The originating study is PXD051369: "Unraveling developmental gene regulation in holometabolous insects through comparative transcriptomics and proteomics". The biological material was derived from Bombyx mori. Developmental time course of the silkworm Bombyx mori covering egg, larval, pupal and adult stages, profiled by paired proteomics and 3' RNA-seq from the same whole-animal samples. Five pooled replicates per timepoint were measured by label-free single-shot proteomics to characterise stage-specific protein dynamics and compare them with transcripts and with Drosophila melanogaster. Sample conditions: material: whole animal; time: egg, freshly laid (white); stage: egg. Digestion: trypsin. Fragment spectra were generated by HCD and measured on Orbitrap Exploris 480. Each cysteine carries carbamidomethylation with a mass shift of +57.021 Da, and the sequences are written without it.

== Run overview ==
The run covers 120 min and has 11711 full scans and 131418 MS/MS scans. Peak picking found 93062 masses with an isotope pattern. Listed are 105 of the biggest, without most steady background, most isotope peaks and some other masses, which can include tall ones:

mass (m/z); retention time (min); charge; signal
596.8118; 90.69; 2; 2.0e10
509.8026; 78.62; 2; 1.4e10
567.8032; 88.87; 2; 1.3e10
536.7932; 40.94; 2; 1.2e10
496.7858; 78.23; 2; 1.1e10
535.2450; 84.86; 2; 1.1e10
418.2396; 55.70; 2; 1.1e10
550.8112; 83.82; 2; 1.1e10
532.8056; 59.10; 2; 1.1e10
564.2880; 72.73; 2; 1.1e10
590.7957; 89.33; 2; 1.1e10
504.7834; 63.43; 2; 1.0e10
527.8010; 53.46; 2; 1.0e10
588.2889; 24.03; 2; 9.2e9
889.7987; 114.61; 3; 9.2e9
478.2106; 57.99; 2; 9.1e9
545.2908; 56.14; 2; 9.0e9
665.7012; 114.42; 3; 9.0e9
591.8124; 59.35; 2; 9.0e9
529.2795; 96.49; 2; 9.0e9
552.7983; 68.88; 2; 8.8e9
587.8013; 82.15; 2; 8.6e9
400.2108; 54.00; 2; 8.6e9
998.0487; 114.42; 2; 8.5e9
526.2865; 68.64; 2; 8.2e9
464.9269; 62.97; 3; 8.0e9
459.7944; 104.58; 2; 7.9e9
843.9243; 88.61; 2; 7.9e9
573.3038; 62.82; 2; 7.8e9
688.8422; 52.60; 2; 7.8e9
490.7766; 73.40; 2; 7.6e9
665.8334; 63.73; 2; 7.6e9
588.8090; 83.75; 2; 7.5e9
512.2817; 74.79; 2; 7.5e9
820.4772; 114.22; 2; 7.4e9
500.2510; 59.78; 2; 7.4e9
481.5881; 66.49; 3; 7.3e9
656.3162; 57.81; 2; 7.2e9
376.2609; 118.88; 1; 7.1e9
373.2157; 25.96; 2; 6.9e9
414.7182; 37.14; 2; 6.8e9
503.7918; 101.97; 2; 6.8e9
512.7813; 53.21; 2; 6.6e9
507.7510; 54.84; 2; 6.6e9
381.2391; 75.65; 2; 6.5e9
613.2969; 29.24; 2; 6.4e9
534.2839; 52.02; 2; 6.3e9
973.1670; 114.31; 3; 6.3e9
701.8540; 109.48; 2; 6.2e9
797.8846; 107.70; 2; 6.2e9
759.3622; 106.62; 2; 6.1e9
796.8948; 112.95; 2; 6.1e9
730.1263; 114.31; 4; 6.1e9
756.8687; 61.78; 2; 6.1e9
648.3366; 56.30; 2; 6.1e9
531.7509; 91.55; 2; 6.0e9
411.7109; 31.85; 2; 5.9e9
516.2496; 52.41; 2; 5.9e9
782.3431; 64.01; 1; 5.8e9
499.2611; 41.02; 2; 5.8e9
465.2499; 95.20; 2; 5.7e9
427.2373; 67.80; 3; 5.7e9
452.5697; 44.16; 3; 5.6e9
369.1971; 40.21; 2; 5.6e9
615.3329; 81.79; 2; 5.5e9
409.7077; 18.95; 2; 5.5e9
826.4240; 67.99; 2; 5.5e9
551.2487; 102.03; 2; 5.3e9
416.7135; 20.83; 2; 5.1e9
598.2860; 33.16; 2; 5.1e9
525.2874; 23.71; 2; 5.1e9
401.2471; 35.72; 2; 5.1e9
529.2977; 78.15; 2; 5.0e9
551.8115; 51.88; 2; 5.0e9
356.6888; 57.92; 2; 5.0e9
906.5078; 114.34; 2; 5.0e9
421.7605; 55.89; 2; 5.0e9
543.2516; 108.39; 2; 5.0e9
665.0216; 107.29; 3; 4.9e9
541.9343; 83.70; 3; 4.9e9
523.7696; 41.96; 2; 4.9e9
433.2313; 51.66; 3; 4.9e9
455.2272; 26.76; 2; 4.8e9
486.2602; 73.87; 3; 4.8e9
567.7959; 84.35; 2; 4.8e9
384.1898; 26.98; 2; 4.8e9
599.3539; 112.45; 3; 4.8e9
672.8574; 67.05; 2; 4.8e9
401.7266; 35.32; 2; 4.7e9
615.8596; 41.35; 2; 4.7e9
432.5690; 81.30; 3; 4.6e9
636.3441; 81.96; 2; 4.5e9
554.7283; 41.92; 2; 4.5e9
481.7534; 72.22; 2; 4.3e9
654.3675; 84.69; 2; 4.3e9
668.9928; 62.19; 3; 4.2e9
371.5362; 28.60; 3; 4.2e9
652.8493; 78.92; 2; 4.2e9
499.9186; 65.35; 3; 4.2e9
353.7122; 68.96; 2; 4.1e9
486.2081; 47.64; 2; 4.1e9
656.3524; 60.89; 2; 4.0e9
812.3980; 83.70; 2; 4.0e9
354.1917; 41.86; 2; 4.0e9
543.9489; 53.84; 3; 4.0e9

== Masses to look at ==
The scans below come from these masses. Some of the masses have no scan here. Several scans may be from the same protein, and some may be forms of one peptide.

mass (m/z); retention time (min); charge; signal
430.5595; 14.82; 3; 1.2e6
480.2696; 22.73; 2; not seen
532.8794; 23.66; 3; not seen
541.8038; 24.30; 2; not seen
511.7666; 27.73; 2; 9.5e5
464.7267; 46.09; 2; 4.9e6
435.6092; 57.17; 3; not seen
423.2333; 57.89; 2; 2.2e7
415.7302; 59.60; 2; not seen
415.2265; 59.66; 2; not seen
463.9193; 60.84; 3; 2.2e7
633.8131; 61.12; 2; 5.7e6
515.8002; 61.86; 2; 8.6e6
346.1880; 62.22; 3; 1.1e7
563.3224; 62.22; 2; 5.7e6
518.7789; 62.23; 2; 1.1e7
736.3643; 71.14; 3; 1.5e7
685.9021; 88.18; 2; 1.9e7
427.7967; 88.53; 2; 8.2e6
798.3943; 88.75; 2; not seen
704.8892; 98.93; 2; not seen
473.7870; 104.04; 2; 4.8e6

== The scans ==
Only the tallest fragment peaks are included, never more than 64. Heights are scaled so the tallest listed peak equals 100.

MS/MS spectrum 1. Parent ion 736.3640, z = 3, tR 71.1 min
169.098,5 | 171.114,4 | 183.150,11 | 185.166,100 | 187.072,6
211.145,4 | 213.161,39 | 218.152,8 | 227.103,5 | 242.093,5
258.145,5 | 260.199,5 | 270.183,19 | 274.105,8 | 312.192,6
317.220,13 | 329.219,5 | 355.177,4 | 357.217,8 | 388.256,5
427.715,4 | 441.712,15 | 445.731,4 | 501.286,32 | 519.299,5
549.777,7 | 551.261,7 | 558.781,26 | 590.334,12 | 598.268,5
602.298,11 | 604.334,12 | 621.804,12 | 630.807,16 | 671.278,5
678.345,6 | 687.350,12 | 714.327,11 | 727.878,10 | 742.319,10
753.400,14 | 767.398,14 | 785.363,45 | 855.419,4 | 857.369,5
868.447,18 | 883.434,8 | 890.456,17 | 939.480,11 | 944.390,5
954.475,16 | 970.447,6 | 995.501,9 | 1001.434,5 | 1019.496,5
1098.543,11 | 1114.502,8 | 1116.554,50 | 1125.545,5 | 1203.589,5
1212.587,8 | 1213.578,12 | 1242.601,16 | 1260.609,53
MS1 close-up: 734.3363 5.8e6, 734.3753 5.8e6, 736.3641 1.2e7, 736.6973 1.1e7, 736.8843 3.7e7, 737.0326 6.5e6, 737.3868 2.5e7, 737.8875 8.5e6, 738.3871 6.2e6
Possible sequences:
1. GLNHEYAPISGEATYTDAVAK, 0.99
From: Aspartate aminotransferase (732869, Q1HQC7)
Labelled peaks:
171.114 → b2
218.152 → y2
258.145 → ISG internal
274.105 → SGE internal
317.220 → y3
388.256 → y4
441.712 → b8^2
551.261 → b5
604.334 → y6
714.327 → b6
767.398 → y7
785.363 → b7
868.447 → y8
939.480 → y9
995.501 → b9
1125.545 → y11
1212.587 → y12

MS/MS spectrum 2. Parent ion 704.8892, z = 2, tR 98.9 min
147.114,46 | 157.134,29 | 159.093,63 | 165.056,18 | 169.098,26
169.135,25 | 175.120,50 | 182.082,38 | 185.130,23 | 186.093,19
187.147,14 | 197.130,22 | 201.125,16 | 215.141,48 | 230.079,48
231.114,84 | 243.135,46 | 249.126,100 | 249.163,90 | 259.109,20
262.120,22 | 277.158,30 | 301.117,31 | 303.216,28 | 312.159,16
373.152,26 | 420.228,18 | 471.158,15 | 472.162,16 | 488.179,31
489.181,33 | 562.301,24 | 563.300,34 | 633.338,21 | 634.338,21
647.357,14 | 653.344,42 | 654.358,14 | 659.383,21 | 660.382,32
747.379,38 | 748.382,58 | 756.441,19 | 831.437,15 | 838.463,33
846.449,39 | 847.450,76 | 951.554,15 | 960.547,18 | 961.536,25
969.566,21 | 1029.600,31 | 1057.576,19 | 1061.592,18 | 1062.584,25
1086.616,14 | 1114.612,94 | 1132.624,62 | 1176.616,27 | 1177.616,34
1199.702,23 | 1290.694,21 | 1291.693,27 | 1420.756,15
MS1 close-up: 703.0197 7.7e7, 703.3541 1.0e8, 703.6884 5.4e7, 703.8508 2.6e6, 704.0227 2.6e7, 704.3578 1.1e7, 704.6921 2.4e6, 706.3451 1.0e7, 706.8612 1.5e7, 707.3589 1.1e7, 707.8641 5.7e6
Possible sequences:
1. YLYGRPPPIGIY, 0.99
From: Proteasome assembly chaperone 2 (101742273, A0A8R2AKR2)
Labelled peaks:
182.082 → y1
249.163 → a2
277.158 → b2
653.344 → b5
659.383 → y6
756.441 → y7
847.450 → b7
969.566 → y9
1029.600 → a9
1057.576 → b9
1086.616 → a10
1114.612 → b10
1132.624 → y10

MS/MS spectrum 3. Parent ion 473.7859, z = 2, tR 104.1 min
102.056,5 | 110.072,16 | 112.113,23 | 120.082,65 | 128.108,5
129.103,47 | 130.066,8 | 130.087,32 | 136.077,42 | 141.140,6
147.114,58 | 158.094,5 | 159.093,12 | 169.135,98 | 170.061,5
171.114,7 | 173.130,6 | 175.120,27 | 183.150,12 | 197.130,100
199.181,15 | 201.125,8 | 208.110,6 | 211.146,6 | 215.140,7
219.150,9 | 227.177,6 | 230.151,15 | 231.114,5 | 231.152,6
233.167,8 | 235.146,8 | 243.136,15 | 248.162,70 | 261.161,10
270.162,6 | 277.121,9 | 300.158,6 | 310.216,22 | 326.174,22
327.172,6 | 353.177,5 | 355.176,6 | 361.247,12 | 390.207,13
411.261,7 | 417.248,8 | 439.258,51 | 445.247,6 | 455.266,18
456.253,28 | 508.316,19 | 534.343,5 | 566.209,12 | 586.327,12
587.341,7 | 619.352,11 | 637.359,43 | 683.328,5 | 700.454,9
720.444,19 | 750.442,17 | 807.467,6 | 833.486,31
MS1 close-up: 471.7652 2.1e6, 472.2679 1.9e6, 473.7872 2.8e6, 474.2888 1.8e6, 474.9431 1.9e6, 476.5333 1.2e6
Possible sequences:
1. [+26.0157]-LGLEFITK, 0.90
From: Aspartate aminotransferase (732869, Q1HQC7)
Labelled peaks:
102.056 → E immonium
112.113 → a1
120.082 → F immonium
129.103 → y1-H2O
130.087 → y1-NH3
147.114 → y1
169.135 → a2
171.114 → GL internal
197.130 → b2
215.140 → IT internal
230.151 → y2-H2O
233.167 → FI-CO internal
243.136 → LE internal
248.162 → y2
261.161 → FI internal
277.121 → EF internal
300.158 → GLE internal
310.216 → b3
361.247 → y3
390.207 → LEF internal
411.261 → a4
439.258 → b4
508.316 → y4
586.327 → b5
619.352 → y5-H2O
637.359 → y5
750.442 → y6
807.467 → y7

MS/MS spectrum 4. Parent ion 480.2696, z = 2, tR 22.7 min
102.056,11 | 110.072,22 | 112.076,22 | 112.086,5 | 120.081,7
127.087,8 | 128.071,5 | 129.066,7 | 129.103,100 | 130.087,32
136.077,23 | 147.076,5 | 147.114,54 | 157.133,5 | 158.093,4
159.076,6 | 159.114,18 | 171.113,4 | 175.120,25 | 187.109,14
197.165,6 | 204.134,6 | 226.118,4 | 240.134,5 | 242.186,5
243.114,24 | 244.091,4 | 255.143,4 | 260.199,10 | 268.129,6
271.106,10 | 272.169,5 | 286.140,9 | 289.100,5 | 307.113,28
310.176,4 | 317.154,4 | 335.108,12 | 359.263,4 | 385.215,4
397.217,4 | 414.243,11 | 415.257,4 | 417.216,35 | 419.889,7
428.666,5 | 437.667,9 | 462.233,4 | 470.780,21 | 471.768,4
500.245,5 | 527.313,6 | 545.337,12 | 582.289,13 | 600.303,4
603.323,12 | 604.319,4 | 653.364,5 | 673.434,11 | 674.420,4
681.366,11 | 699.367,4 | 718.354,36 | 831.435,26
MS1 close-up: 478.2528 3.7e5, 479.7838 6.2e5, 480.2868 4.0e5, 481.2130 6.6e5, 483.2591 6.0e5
Possible sequences:
1. KLDNSNLR, 0.90
From: Proteasome assembly chaperone 2 (101742273, A0A8R2AKR2)
Labelled peaks:
112.086 → R-NH3 immonium
158.093 → y1-NH3
175.120 → y1
242.186 → b2
385.215 → y3-NH3
603.323 → y5
718.354 → y6
831.435 → y7

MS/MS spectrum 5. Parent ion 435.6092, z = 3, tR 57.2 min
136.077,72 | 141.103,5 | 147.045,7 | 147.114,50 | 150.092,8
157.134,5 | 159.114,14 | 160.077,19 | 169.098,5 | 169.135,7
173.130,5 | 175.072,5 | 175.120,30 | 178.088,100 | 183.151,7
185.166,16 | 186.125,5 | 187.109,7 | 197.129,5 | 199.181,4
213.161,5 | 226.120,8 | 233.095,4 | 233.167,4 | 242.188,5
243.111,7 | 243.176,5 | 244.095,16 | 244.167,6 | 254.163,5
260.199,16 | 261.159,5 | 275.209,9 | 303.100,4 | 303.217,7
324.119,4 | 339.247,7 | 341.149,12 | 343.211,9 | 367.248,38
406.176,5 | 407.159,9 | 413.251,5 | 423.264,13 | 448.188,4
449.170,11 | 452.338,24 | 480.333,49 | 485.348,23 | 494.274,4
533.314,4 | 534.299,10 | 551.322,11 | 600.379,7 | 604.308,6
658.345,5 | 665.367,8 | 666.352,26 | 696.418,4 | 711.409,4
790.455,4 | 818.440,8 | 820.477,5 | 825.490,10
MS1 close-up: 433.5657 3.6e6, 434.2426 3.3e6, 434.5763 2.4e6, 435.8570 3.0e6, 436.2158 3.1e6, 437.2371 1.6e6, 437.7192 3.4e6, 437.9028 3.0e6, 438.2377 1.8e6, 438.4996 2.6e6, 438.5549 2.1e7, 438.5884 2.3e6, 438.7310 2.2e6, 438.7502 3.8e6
Possible sequences:
1. RPLLPQDPLKK, 0.99
From: Glutathione S-transferase omega 2 (Q2F5R1)
Labelled peaks:
147.114 → y1
175.120 → b3-H2O^2
243.176 → y4^2
254.163 → b2
275.209 → y2
339.247 → a3
341.149 → PQD internal
367.248 → b3
413.251 → y7^2
452.338 → a4
480.333 → b4
485.348 → y4
600.379 → y5
711.409 → y6-NH3
820.477 → b7
825.490 → y7

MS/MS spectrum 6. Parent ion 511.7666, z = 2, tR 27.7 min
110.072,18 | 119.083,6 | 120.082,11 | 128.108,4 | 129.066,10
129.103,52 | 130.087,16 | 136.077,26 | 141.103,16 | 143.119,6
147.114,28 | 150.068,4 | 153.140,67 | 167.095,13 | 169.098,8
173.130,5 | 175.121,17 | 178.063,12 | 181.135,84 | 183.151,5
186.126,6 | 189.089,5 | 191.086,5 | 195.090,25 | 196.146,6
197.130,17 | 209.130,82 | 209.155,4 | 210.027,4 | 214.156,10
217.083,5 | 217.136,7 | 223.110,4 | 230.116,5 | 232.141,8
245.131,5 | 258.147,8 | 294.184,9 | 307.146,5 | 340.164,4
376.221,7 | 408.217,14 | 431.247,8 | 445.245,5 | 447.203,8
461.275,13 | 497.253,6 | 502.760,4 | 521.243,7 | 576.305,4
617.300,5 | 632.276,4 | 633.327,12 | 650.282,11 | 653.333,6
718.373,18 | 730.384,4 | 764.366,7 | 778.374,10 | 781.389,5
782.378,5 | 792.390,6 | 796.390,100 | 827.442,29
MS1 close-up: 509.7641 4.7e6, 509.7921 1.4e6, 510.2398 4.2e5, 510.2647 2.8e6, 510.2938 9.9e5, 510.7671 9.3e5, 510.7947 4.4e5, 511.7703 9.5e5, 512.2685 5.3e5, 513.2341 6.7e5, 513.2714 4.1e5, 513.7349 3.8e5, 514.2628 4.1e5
Possible sequences:
1. QIQNYTQK, 0.90
From: t-SNARE coiled-coil homology domain-containing protein (A0A8R2AJB6)
Labelled peaks:
129.103 → y1-H2O
130.087 → y1-NH3
136.077 → Y immonium
147.114 → y1
214.156 → a2
258.147 → y2-NH3
376.221 → y3
502.760 → precursor-H2O^2
653.333 → y5
764.366 → y6-NH3
781.389 → y6

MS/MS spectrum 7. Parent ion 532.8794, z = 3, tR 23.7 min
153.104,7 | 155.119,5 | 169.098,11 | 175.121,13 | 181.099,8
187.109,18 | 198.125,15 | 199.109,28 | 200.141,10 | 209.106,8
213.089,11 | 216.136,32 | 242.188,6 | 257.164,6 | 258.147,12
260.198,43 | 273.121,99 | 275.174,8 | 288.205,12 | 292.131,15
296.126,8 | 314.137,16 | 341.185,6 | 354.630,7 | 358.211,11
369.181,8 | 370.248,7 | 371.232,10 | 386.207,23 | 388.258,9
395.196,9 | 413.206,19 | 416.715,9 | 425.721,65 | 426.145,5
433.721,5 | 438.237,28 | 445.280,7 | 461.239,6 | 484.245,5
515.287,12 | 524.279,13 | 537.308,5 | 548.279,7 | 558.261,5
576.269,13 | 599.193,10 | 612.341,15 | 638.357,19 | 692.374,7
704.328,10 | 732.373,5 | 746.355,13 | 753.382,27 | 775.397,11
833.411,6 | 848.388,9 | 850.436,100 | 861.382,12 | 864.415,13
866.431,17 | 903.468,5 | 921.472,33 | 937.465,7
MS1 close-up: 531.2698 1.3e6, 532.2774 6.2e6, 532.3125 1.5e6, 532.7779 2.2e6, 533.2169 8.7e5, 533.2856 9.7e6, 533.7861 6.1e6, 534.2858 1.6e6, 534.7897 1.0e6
Possible sequences:
1. HACDDHDSSYYAR, 0.90
From: coproporphyrinogen oxidase (692932, A0A8R2R9N0)
Labelled peaks:
175.121 → y1
209.106 → b2
426.145 → b7^2
599.193 → b5
746.355 → y6
861.382 → y7

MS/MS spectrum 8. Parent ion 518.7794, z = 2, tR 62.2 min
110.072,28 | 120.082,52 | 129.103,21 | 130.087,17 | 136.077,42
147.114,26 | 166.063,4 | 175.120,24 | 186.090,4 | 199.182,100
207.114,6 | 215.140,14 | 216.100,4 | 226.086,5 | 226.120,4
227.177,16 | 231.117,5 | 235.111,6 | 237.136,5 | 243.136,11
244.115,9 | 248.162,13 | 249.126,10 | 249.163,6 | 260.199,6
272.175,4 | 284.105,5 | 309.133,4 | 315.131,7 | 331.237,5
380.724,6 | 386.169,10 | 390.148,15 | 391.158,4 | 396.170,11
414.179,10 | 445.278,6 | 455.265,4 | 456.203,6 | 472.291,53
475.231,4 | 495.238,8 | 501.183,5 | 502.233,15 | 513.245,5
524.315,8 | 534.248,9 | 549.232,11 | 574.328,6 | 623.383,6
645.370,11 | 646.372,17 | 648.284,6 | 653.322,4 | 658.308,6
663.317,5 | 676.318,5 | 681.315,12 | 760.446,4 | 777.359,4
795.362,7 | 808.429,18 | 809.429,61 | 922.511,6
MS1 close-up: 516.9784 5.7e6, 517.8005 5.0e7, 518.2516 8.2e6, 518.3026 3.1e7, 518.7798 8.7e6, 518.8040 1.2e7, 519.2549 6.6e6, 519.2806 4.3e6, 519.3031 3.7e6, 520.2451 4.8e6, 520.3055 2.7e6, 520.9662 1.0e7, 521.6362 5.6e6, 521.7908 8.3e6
Possible sequences:
1. EFHVYLTK, 0.99
From: Aspartate aminotransferase (732869, Q1HQC7)
Labelled peaks:
110.072 → H immonium
120.082 → F immonium
129.103 → y1-H2O
130.087 → y1-NH3
136.077 → Y immonium
147.114 → y1
248.162 → y2
249.126 → a2
380.724 → y6^2
396.170 → b3-H2O
414.179 → b3
495.238 → b4-H2O
513.245 → b4
524.315 → y4
623.383 → y5
658.308 → b5-H2O
676.318 → b5
760.446 → y6

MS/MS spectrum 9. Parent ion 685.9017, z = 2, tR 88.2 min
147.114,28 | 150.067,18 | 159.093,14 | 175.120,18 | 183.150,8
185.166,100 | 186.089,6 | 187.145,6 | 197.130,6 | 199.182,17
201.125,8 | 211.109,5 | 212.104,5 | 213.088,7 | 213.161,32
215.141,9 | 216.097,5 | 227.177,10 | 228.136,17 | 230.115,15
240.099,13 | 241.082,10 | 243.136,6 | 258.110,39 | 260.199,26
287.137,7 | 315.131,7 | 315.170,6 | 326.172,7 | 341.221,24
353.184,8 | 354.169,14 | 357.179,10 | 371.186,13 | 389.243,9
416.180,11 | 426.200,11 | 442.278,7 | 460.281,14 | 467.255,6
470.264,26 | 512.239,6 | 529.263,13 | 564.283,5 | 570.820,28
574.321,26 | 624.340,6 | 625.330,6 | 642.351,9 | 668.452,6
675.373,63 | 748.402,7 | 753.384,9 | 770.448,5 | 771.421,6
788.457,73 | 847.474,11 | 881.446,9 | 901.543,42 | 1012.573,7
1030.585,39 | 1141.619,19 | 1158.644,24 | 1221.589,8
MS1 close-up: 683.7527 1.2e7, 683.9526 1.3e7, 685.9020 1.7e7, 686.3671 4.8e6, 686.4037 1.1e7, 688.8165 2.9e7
Possible sequences:
1. LVQEILTNAELK, 0.99
From: Aspartate aminotransferase (732869, Q1HQC7)
Labelled peaks:
147.114 → y1
185.166 → a2
186.089 → NA internal
187.145 → LT-CO internal
197.130 → LT-H2O internal
199.182 → IL-CO internal
213.161 → b2
215.141 → LT internal
227.177 → IL internal
228.136 → VQ internal
230.115 → QE-CO internal
240.099 → QE-H2O internal
243.136 → EI internal
258.110 → QE internal
260.199 → y2
287.137 → TNA internal
315.131 → NAE internal
341.221 → b3
357.179 → VQE internal
389.243 → y3
416.180 → TNAE internal
460.281 → y4
470.264 → b4
570.820 → y10-H2O^2
574.321 → y5
675.373 → y6
770.448 → y7-H2O
788.457 → y7
901.543 → y8
1012.573 → y9-H2O
1030.585 → y9
1141.619 → y10-NH3
1158.644 → y10

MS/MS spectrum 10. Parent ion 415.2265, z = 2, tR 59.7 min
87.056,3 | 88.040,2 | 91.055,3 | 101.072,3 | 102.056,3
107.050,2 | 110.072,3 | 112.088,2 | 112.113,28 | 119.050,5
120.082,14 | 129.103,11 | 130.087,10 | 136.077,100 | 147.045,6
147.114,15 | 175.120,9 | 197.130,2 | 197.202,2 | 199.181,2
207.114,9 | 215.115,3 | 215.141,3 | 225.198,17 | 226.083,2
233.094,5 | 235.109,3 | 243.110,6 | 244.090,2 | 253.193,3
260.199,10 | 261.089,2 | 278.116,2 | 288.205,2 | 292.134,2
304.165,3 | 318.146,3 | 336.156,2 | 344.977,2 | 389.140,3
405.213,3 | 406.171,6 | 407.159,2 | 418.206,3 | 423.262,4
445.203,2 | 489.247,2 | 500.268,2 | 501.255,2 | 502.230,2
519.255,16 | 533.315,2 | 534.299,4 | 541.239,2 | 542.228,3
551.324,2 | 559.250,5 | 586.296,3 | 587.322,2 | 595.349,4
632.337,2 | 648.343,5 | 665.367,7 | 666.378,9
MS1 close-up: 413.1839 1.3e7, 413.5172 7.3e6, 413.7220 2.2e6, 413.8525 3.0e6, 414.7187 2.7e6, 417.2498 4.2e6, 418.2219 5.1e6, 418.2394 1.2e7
Possible sequences:
1. YATSFLK, 0.90
From: Proteasome assembly chaperone 2 (101742273, A0A8R2AKR2)
Labelled peaks:
120.082 → F immonium
129.103 → y1-H2O
130.087 → y1-NH3
136.077 → Y immonium
147.114 → y1
207.114 → a2
235.109 → b2
260.199 → y2
318.146 → b3-H2O
336.156 → b3
595.349 → y5

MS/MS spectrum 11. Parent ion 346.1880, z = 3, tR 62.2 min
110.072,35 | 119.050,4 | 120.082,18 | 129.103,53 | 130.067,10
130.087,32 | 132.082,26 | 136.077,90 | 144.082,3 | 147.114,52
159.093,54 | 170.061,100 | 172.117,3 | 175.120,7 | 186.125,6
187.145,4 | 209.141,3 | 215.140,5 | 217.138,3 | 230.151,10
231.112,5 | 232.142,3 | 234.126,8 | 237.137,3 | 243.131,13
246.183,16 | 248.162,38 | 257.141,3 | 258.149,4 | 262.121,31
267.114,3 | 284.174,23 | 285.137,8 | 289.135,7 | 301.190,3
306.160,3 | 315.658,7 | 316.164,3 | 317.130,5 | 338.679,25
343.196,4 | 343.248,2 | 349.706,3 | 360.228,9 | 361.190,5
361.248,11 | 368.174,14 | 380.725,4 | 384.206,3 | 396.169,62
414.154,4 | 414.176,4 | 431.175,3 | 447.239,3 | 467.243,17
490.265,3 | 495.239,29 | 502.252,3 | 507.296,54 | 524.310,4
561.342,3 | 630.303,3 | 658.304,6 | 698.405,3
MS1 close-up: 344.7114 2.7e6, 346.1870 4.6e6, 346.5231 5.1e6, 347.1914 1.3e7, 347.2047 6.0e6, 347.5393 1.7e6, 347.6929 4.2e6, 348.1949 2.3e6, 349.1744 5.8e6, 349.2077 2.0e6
The same neutral mass as scan 8, at another charge and at about the same time. Recurring here: that scan's b3, y1, y2, y4 and y6^2.
Possible sequences:
1. EFHVYLTK, 0.99
From: Aspartate aminotransferase (732869, Q1HQC7)
Labelled peaks:
110.072 → H immonium
120.082 → F immonium
129.103 → y1-H2O
130.087 → y1-NH3
136.077 → Y immonium
147.114 → y1
187.145 → LT-CO internal
209.141 → HV-CO internal
215.140 → LT internal
230.151 → y2-H2O
237.137 → HV internal
248.162 → y2
257.141 → FH-CO internal
285.137 → FH internal
361.248 → y3
380.725 → y6^2
384.206 → FHV internal
396.169 → b3-H2O
414.176 → b3
495.239 → b4-H2O
524.310 → y4
658.304 → b5-H2O

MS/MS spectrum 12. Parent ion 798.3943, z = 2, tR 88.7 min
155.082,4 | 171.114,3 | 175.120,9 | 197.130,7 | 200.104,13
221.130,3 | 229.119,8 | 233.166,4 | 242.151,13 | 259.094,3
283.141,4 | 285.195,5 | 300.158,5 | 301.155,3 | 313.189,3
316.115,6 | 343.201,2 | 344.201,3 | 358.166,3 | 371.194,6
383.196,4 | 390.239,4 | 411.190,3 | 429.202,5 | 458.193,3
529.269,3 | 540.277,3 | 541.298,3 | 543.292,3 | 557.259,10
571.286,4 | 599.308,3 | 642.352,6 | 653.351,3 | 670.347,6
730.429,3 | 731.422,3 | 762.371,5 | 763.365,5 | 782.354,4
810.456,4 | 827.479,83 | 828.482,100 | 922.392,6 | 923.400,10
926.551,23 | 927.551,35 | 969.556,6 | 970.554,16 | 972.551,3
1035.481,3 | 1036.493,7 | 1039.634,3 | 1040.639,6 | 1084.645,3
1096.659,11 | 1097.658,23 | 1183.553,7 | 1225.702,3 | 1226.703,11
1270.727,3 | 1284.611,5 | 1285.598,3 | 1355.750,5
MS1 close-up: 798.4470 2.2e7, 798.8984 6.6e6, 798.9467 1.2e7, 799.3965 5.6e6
Possible sequences:
1. AGALTFLCGDEATAAK, 0.90
From: Aspartate aminotransferase (732869, Q1HQC7)
Labelled peaks:
200.104 → b3
285.195 → a4
313.189 → b4
390.239 → y4
543.292 → b6-H2O
762.371 → y8
922.392 → y9
1035.481 → y10

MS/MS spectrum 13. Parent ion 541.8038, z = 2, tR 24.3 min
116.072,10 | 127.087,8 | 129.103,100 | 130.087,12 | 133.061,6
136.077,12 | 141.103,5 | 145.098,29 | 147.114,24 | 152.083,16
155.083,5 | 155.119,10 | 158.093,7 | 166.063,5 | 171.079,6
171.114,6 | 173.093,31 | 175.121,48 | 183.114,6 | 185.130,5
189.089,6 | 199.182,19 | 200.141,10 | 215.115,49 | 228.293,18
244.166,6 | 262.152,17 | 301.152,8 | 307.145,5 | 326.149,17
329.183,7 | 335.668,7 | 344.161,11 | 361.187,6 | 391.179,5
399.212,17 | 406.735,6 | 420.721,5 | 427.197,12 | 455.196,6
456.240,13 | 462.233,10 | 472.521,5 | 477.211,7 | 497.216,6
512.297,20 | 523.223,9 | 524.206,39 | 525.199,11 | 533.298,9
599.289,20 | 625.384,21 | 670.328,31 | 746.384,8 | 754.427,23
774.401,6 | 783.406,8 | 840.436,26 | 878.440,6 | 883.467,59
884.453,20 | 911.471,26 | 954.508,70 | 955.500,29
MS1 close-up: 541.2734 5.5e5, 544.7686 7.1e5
Possible sequences:
1. KAEEILHSR, 0.99
From: Aspartate aminotransferase (732869, Q1HQC7)
Labelled peaks:
158.093 → y1-NH3
175.121 → y1
183.114 → b2-NH3
200.141 → b2
262.152 → y2
329.183 → b3
399.212 → y3
512.297 → y4
533.298 → precursor-NH3^2
625.384 → y5
754.427 → y6
883.467 → y7
954.508 → y8

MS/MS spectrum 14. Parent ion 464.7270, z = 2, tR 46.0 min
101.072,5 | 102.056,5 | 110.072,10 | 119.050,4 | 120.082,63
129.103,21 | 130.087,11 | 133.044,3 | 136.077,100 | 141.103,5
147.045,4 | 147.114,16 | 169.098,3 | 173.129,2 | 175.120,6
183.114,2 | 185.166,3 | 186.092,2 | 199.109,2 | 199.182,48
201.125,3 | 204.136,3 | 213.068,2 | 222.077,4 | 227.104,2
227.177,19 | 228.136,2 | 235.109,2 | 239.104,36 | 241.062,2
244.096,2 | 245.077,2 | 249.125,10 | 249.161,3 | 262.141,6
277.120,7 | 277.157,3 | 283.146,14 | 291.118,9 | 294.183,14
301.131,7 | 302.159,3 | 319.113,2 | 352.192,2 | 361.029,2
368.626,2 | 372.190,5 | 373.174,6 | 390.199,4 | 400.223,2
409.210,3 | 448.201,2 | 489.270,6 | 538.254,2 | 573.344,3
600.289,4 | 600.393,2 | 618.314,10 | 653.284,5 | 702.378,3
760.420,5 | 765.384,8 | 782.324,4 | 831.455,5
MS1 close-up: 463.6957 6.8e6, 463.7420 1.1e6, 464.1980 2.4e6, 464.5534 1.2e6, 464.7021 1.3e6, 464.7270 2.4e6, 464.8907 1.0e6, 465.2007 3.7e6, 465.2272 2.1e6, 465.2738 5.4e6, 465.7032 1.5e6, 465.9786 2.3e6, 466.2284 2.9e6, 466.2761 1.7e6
Possible sequences:
1. YFEVQDK, 0.99
From: coproporphyrinogen oxidase (692932, A0A8R2R9N0)
Labelled peaks:
101.072 → Q immonium
102.056 → E immonium
120.082 → F immonium
129.103 → y1-H2O
130.087 → y1-NH3
136.077 → Y immonium
147.114 → y1
228.136 → VQ internal
244.096 → QD internal
249.125 → FE-CO internal
262.141 → y2
277.120 → FE internal
283.146 → a2
372.190 → y3-H2O
373.174 → y3-NH3
390.199 → y3
489.270 → y4
618.314 → y5
765.384 → y6

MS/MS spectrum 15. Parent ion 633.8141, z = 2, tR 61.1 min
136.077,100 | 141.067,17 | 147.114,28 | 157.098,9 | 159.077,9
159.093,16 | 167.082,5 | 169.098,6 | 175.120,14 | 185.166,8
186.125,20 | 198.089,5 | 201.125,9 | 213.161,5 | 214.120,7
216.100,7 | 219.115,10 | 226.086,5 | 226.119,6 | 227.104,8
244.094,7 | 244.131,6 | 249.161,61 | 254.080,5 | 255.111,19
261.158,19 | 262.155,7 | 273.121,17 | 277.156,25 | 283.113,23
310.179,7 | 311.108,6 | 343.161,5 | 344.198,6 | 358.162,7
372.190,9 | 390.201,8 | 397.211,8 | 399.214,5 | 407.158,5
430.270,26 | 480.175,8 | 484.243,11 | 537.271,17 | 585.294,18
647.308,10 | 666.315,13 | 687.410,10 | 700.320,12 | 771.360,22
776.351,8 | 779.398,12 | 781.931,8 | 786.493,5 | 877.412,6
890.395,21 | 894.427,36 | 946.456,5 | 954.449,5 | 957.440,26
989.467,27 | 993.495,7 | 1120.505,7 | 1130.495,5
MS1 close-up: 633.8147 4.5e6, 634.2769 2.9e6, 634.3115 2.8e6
Possible sequences:
1. YLVNEYSSYK with an M+1 precursor, 0.99
From: Proteasome assembly chaperone 2 (101742273, A0A8R2AKR2)
Labelled peaks:
136.077 → Y immonium
147.114 → y1
249.161 → a2
277.156 → b2
310.179 → y2
343.161 → VNE internal
397.211 → y3
407.158 → NEY internal
484.243 → y4
647.308 → y5
776.351 → y6
890.395 → y7
989.467 → y8

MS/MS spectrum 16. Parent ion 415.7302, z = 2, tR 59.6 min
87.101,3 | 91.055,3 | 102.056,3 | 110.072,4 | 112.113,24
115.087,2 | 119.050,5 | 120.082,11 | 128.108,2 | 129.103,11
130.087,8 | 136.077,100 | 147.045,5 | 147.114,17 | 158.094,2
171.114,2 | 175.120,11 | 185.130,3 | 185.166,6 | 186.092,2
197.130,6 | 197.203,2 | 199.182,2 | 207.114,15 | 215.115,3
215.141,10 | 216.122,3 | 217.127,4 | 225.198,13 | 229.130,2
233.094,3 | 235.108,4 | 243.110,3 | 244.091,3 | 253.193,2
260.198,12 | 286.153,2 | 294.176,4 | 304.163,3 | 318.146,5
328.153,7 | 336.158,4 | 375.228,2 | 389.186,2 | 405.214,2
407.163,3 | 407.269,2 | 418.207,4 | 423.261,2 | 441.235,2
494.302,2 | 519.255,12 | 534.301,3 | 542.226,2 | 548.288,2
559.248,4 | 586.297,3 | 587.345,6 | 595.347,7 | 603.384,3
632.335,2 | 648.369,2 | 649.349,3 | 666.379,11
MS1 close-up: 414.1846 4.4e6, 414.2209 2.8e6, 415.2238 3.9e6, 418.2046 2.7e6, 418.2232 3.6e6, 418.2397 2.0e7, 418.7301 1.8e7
Possible sequences:
1. YATSFLK with an M+1 precursor, 0.99
From: Proteasome assembly chaperone 2 (101742273, A0A8R2AKR2)
Labelled peaks:
120.082 → F immonium
129.103 → y1-H2O
130.087 → y1-NH3
136.077 → Y immonium
147.114 → y1
207.114 → a2
235.108 → b2
260.198 → y2
318.146 → b3-H2O
336.158 → b3
407.269 → y3
494.302 → y4
595.347 → y5
648.369 → y6-H2O
649.349 → y6-NH3
666.379 → y6

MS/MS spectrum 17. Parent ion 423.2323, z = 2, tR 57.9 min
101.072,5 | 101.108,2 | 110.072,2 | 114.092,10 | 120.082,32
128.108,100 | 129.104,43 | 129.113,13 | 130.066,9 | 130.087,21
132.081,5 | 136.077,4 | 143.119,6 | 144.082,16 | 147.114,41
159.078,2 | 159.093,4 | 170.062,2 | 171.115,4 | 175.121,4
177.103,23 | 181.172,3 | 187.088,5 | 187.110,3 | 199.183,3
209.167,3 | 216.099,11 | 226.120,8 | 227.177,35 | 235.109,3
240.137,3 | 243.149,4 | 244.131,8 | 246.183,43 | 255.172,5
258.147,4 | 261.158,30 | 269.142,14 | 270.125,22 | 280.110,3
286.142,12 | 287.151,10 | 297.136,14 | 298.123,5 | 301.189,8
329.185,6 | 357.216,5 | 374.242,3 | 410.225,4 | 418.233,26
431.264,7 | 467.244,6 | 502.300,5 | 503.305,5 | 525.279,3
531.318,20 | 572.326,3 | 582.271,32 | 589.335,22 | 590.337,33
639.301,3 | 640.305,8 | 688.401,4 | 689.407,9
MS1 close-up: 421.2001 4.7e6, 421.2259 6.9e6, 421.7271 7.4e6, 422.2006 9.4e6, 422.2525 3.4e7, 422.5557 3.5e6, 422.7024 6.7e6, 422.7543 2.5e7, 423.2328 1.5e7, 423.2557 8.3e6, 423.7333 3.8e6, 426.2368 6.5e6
Possible sequences:
1. QWLGDVK, 0.90
From: Aspartate aminotransferase (732869, Q1HQC7)
Labelled peaks:
101.072 → a1
101.108 → K immonium
129.104 → y1-H2O
130.087 → y1-NH3
147.114 → y1
159.093 → W immonium
246.183 → y2
286.142 → LGD internal
287.151 → a2
297.136 → b2-H2O
298.123 → b2-NH3
410.225 → b3-H2O
418.233 → y4
467.244 → b4-H2O
531.318 → y5
582.271 → b5-H2O

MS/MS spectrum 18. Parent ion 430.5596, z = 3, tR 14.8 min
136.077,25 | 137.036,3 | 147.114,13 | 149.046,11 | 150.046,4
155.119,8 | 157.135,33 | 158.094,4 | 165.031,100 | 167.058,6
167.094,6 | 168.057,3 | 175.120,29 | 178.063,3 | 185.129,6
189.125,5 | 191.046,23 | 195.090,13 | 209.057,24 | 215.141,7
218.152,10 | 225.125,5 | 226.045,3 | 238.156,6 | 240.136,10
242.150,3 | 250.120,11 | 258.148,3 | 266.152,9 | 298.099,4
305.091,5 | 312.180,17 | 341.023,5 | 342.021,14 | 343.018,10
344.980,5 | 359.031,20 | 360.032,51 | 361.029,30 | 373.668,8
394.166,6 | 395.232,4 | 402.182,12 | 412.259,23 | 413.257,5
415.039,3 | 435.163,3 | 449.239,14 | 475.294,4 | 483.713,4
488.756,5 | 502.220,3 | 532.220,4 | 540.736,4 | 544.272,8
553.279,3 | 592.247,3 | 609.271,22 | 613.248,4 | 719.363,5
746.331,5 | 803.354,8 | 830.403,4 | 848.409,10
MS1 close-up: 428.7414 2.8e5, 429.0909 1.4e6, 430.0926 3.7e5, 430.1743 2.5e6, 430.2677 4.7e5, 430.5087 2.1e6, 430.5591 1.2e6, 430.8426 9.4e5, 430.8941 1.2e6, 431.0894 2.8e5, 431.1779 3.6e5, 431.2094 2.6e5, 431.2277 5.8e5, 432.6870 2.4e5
Possible sequences:
1. ALEKEEDKEAK, 0.90
From: a variant or close relative of coproporphyrinogen oxidase (692932, A0A8R2R9N0)
Labelled peaks:
147.114 → y1
157.135 → a2
185.129 → b2
218.152 → y2
475.294 → y4
488.756 → y8^2
544.272 → y9-H2O^2
553.279 → y9^2
719.363 → y6
830.403 → y7-H2O
848.409 → y7

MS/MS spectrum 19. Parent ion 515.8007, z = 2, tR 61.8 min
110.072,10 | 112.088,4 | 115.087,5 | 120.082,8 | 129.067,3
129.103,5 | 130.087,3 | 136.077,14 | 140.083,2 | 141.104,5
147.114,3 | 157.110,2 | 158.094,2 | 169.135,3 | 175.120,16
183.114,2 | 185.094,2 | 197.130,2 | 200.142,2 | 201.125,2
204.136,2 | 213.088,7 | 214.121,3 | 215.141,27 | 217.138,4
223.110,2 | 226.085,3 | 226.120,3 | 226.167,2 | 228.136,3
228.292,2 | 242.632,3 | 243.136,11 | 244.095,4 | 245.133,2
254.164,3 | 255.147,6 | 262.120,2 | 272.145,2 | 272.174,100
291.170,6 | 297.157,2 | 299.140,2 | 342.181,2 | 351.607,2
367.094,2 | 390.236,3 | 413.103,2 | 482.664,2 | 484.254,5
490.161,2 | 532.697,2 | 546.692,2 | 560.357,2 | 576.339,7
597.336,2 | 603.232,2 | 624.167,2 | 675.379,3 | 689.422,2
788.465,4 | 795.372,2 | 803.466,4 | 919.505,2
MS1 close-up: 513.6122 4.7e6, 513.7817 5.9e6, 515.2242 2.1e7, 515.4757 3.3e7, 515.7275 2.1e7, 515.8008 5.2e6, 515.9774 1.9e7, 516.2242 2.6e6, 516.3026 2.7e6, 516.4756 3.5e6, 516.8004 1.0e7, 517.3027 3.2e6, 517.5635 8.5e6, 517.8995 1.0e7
Possible sequences:
1. AGVNISVVSGK, 0.90
From: coproporphyrinogen oxidase (692932, A0A8R2R9N0)
Labelled peaks:
129.067 → b2
129.103 → y1-H2O
130.087 → y1-NH3
147.114 → y1
200.142 → a3
204.136 → y2
228.136 → b3
291.170 → y3
342.181 → b4
390.236 → y4
576.339 → y6
689.422 → y7
803.466 → y8
Probable co-eluting peptide: IMIDLSGKR, charge 2, m/z 516.80; its peaks: y1 175.120, b2 245.133, y5 560.357, y6 675.379, y7 788.465, y8 919.505

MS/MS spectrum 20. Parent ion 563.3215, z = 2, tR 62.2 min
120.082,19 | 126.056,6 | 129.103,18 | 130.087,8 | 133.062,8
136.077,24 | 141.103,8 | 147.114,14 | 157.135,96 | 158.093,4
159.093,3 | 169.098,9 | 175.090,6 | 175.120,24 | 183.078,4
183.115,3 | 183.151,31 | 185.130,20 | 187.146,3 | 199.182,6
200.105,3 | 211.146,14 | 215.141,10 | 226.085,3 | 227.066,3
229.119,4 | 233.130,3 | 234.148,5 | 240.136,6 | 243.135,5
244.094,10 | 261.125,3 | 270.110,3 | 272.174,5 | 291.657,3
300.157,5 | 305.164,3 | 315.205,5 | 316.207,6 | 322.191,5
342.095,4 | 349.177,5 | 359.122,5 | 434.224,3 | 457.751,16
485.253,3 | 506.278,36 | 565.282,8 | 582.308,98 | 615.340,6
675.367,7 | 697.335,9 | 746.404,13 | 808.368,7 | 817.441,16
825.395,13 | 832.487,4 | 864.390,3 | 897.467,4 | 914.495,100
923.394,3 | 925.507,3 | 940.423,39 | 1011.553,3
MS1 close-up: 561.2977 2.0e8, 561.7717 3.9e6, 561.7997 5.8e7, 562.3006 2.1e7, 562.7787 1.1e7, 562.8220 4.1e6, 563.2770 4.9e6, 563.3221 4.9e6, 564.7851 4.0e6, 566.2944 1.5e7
Possible sequences:
1. LPPAAIQQMR with an M+1 precursor, 0.99
From: coproporphyrinogen oxidase (692932, A0A8R2R9N0)
Labelled peaks:
158.093 → y1-NH3
175.120 → y1
183.151 → a2
211.146 → b2
240.136 → PAA internal
434.224 → y3
457.751 → y8^2
506.278 → y9^2
675.367 → y5
746.404 → y6
817.441 → y7
897.467 → y8-NH3
914.495 → y8
1011.553 → y9

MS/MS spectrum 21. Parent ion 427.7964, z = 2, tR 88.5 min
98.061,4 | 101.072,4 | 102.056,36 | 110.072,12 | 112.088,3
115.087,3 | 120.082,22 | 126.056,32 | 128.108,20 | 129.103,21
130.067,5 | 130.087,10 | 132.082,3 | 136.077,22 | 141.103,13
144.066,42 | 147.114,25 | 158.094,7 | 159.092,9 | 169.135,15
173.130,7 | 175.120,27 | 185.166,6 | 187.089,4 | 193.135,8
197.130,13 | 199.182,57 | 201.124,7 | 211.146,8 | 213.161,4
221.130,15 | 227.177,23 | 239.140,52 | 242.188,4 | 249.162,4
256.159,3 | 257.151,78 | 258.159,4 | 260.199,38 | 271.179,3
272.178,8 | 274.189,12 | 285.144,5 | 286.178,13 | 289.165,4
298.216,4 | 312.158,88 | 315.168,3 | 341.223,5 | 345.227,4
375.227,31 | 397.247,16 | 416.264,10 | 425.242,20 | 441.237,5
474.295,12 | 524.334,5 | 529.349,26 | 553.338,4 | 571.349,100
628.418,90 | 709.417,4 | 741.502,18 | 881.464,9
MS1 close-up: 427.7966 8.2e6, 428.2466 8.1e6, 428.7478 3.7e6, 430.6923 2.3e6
Possible sequences:
1. IIVLQLR, 0.90
From: Proteasome assembly chaperone 2 (101742273, A0A8R2AKR2)
Labelled peaks:
101.072 → Q immonium
112.088 → R-NH3 immonium
158.094 → y1-NH3
175.120 → y1
199.182 → a2
227.177 → b2
271.179 → y2-NH3
341.223 → VLQ internal
416.264 → y3
529.349 → y4
628.418 → y5
741.502 → y6

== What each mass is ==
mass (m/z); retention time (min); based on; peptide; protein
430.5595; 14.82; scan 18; ALEKEEDKEAK; a variant or close relative of coproporphyrinogen oxidase (A0A8R2R9N0)
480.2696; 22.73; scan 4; KLDNSNLR; Proteasome assembly chaperone 2 (A0A8R2AKR2)
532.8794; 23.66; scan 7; HACDDHDSSYYAR; coproporphyrinogen oxidase (A0A8R2R9N0)
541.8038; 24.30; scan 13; KAEEILHSR; Aspartate aminotransferase (Q1HQC7)
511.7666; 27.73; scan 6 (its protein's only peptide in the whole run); QIQNYTQK; t-SNARE coiled-coil homology domain-containing protein (A0A8R2AJB6) (rests on one peptide)
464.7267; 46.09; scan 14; YFEVQDK; coproporphyrinogen oxidase (A0A8R2R9N0)
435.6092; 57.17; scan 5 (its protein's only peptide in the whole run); RPLLPQDPLKK; Glutathione S-transferase omega 2 (Q2F5R1) (rests on one peptide)
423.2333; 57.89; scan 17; QWLGDVK; Aspartate aminotransferase (Q1HQC7)
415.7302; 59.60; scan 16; YATSFLK with an M+1 precursor; Proteasome assembly chaperone 2 (A0A8R2AKR2)
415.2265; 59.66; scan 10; YATSFLK; Proteasome assembly chaperone 2 (A0A8R2AKR2)
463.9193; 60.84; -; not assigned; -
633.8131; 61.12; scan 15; YLVNEYSSYK with an M+1 precursor; Proteasome assembly chaperone 2 (A0A8R2AKR2)
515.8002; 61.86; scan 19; AGVNISVVSGK; coproporphyrinogen oxidase (A0A8R2R9N0)
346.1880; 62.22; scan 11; EFHVYLTK; Aspartate aminotransferase (Q1HQC7)
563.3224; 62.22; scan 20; LPPAAIQQMR with an M+1 precursor; coproporphyrinogen oxidase (A0A8R2R9N0)
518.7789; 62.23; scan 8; EFHVYLTK; Aspartate aminotransferase (Q1HQC7)
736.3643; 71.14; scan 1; GLNHEYAPISGEATYTDAVAK; Aspartate aminotransferase (Q1HQC7)
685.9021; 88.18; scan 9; LVQEILTNAELK; Aspartate aminotransferase (Q1HQC7)
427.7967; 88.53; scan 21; IIVLQLR; Proteasome assembly chaperone 2 (A0A8R2AKR2)
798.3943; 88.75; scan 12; AGALTFLCGDEATAAK; Aspartate aminotransferase (Q1HQC7)
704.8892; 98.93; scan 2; YLYGRPPPIGIY; Proteasome assembly chaperone 2 (A0A8R2AKR2)
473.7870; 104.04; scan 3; [+26.0157]-LGLEFITK; Aspartate aminotransferase (Q1HQC7)

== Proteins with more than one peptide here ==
- Scans 1, 3, 8, 9, 11, 12, 13 and 17: 7 peptides of Aspartate aminotransferase (732869, Q1HQC7). These scans cover residues 83-112, 141-148, 289-304, 327-338, 340-346 and 398-405 of its 431 residues.
- Scans 2, 4, 10, 15, 16 and 21: 5 peptides of Proteasome assembly chaperone 2 (101742273, A0A8R2AKR2). These scans cover residues 7-14, 83-89, 96-102, 137-146 and 234-245 of its 245 residues.
- Scans 7, 14, 18, 19 and 20: 5 peptides of coproporphyrinogen oxidase (692932, A0A8R2R9N0) or of its close relatives.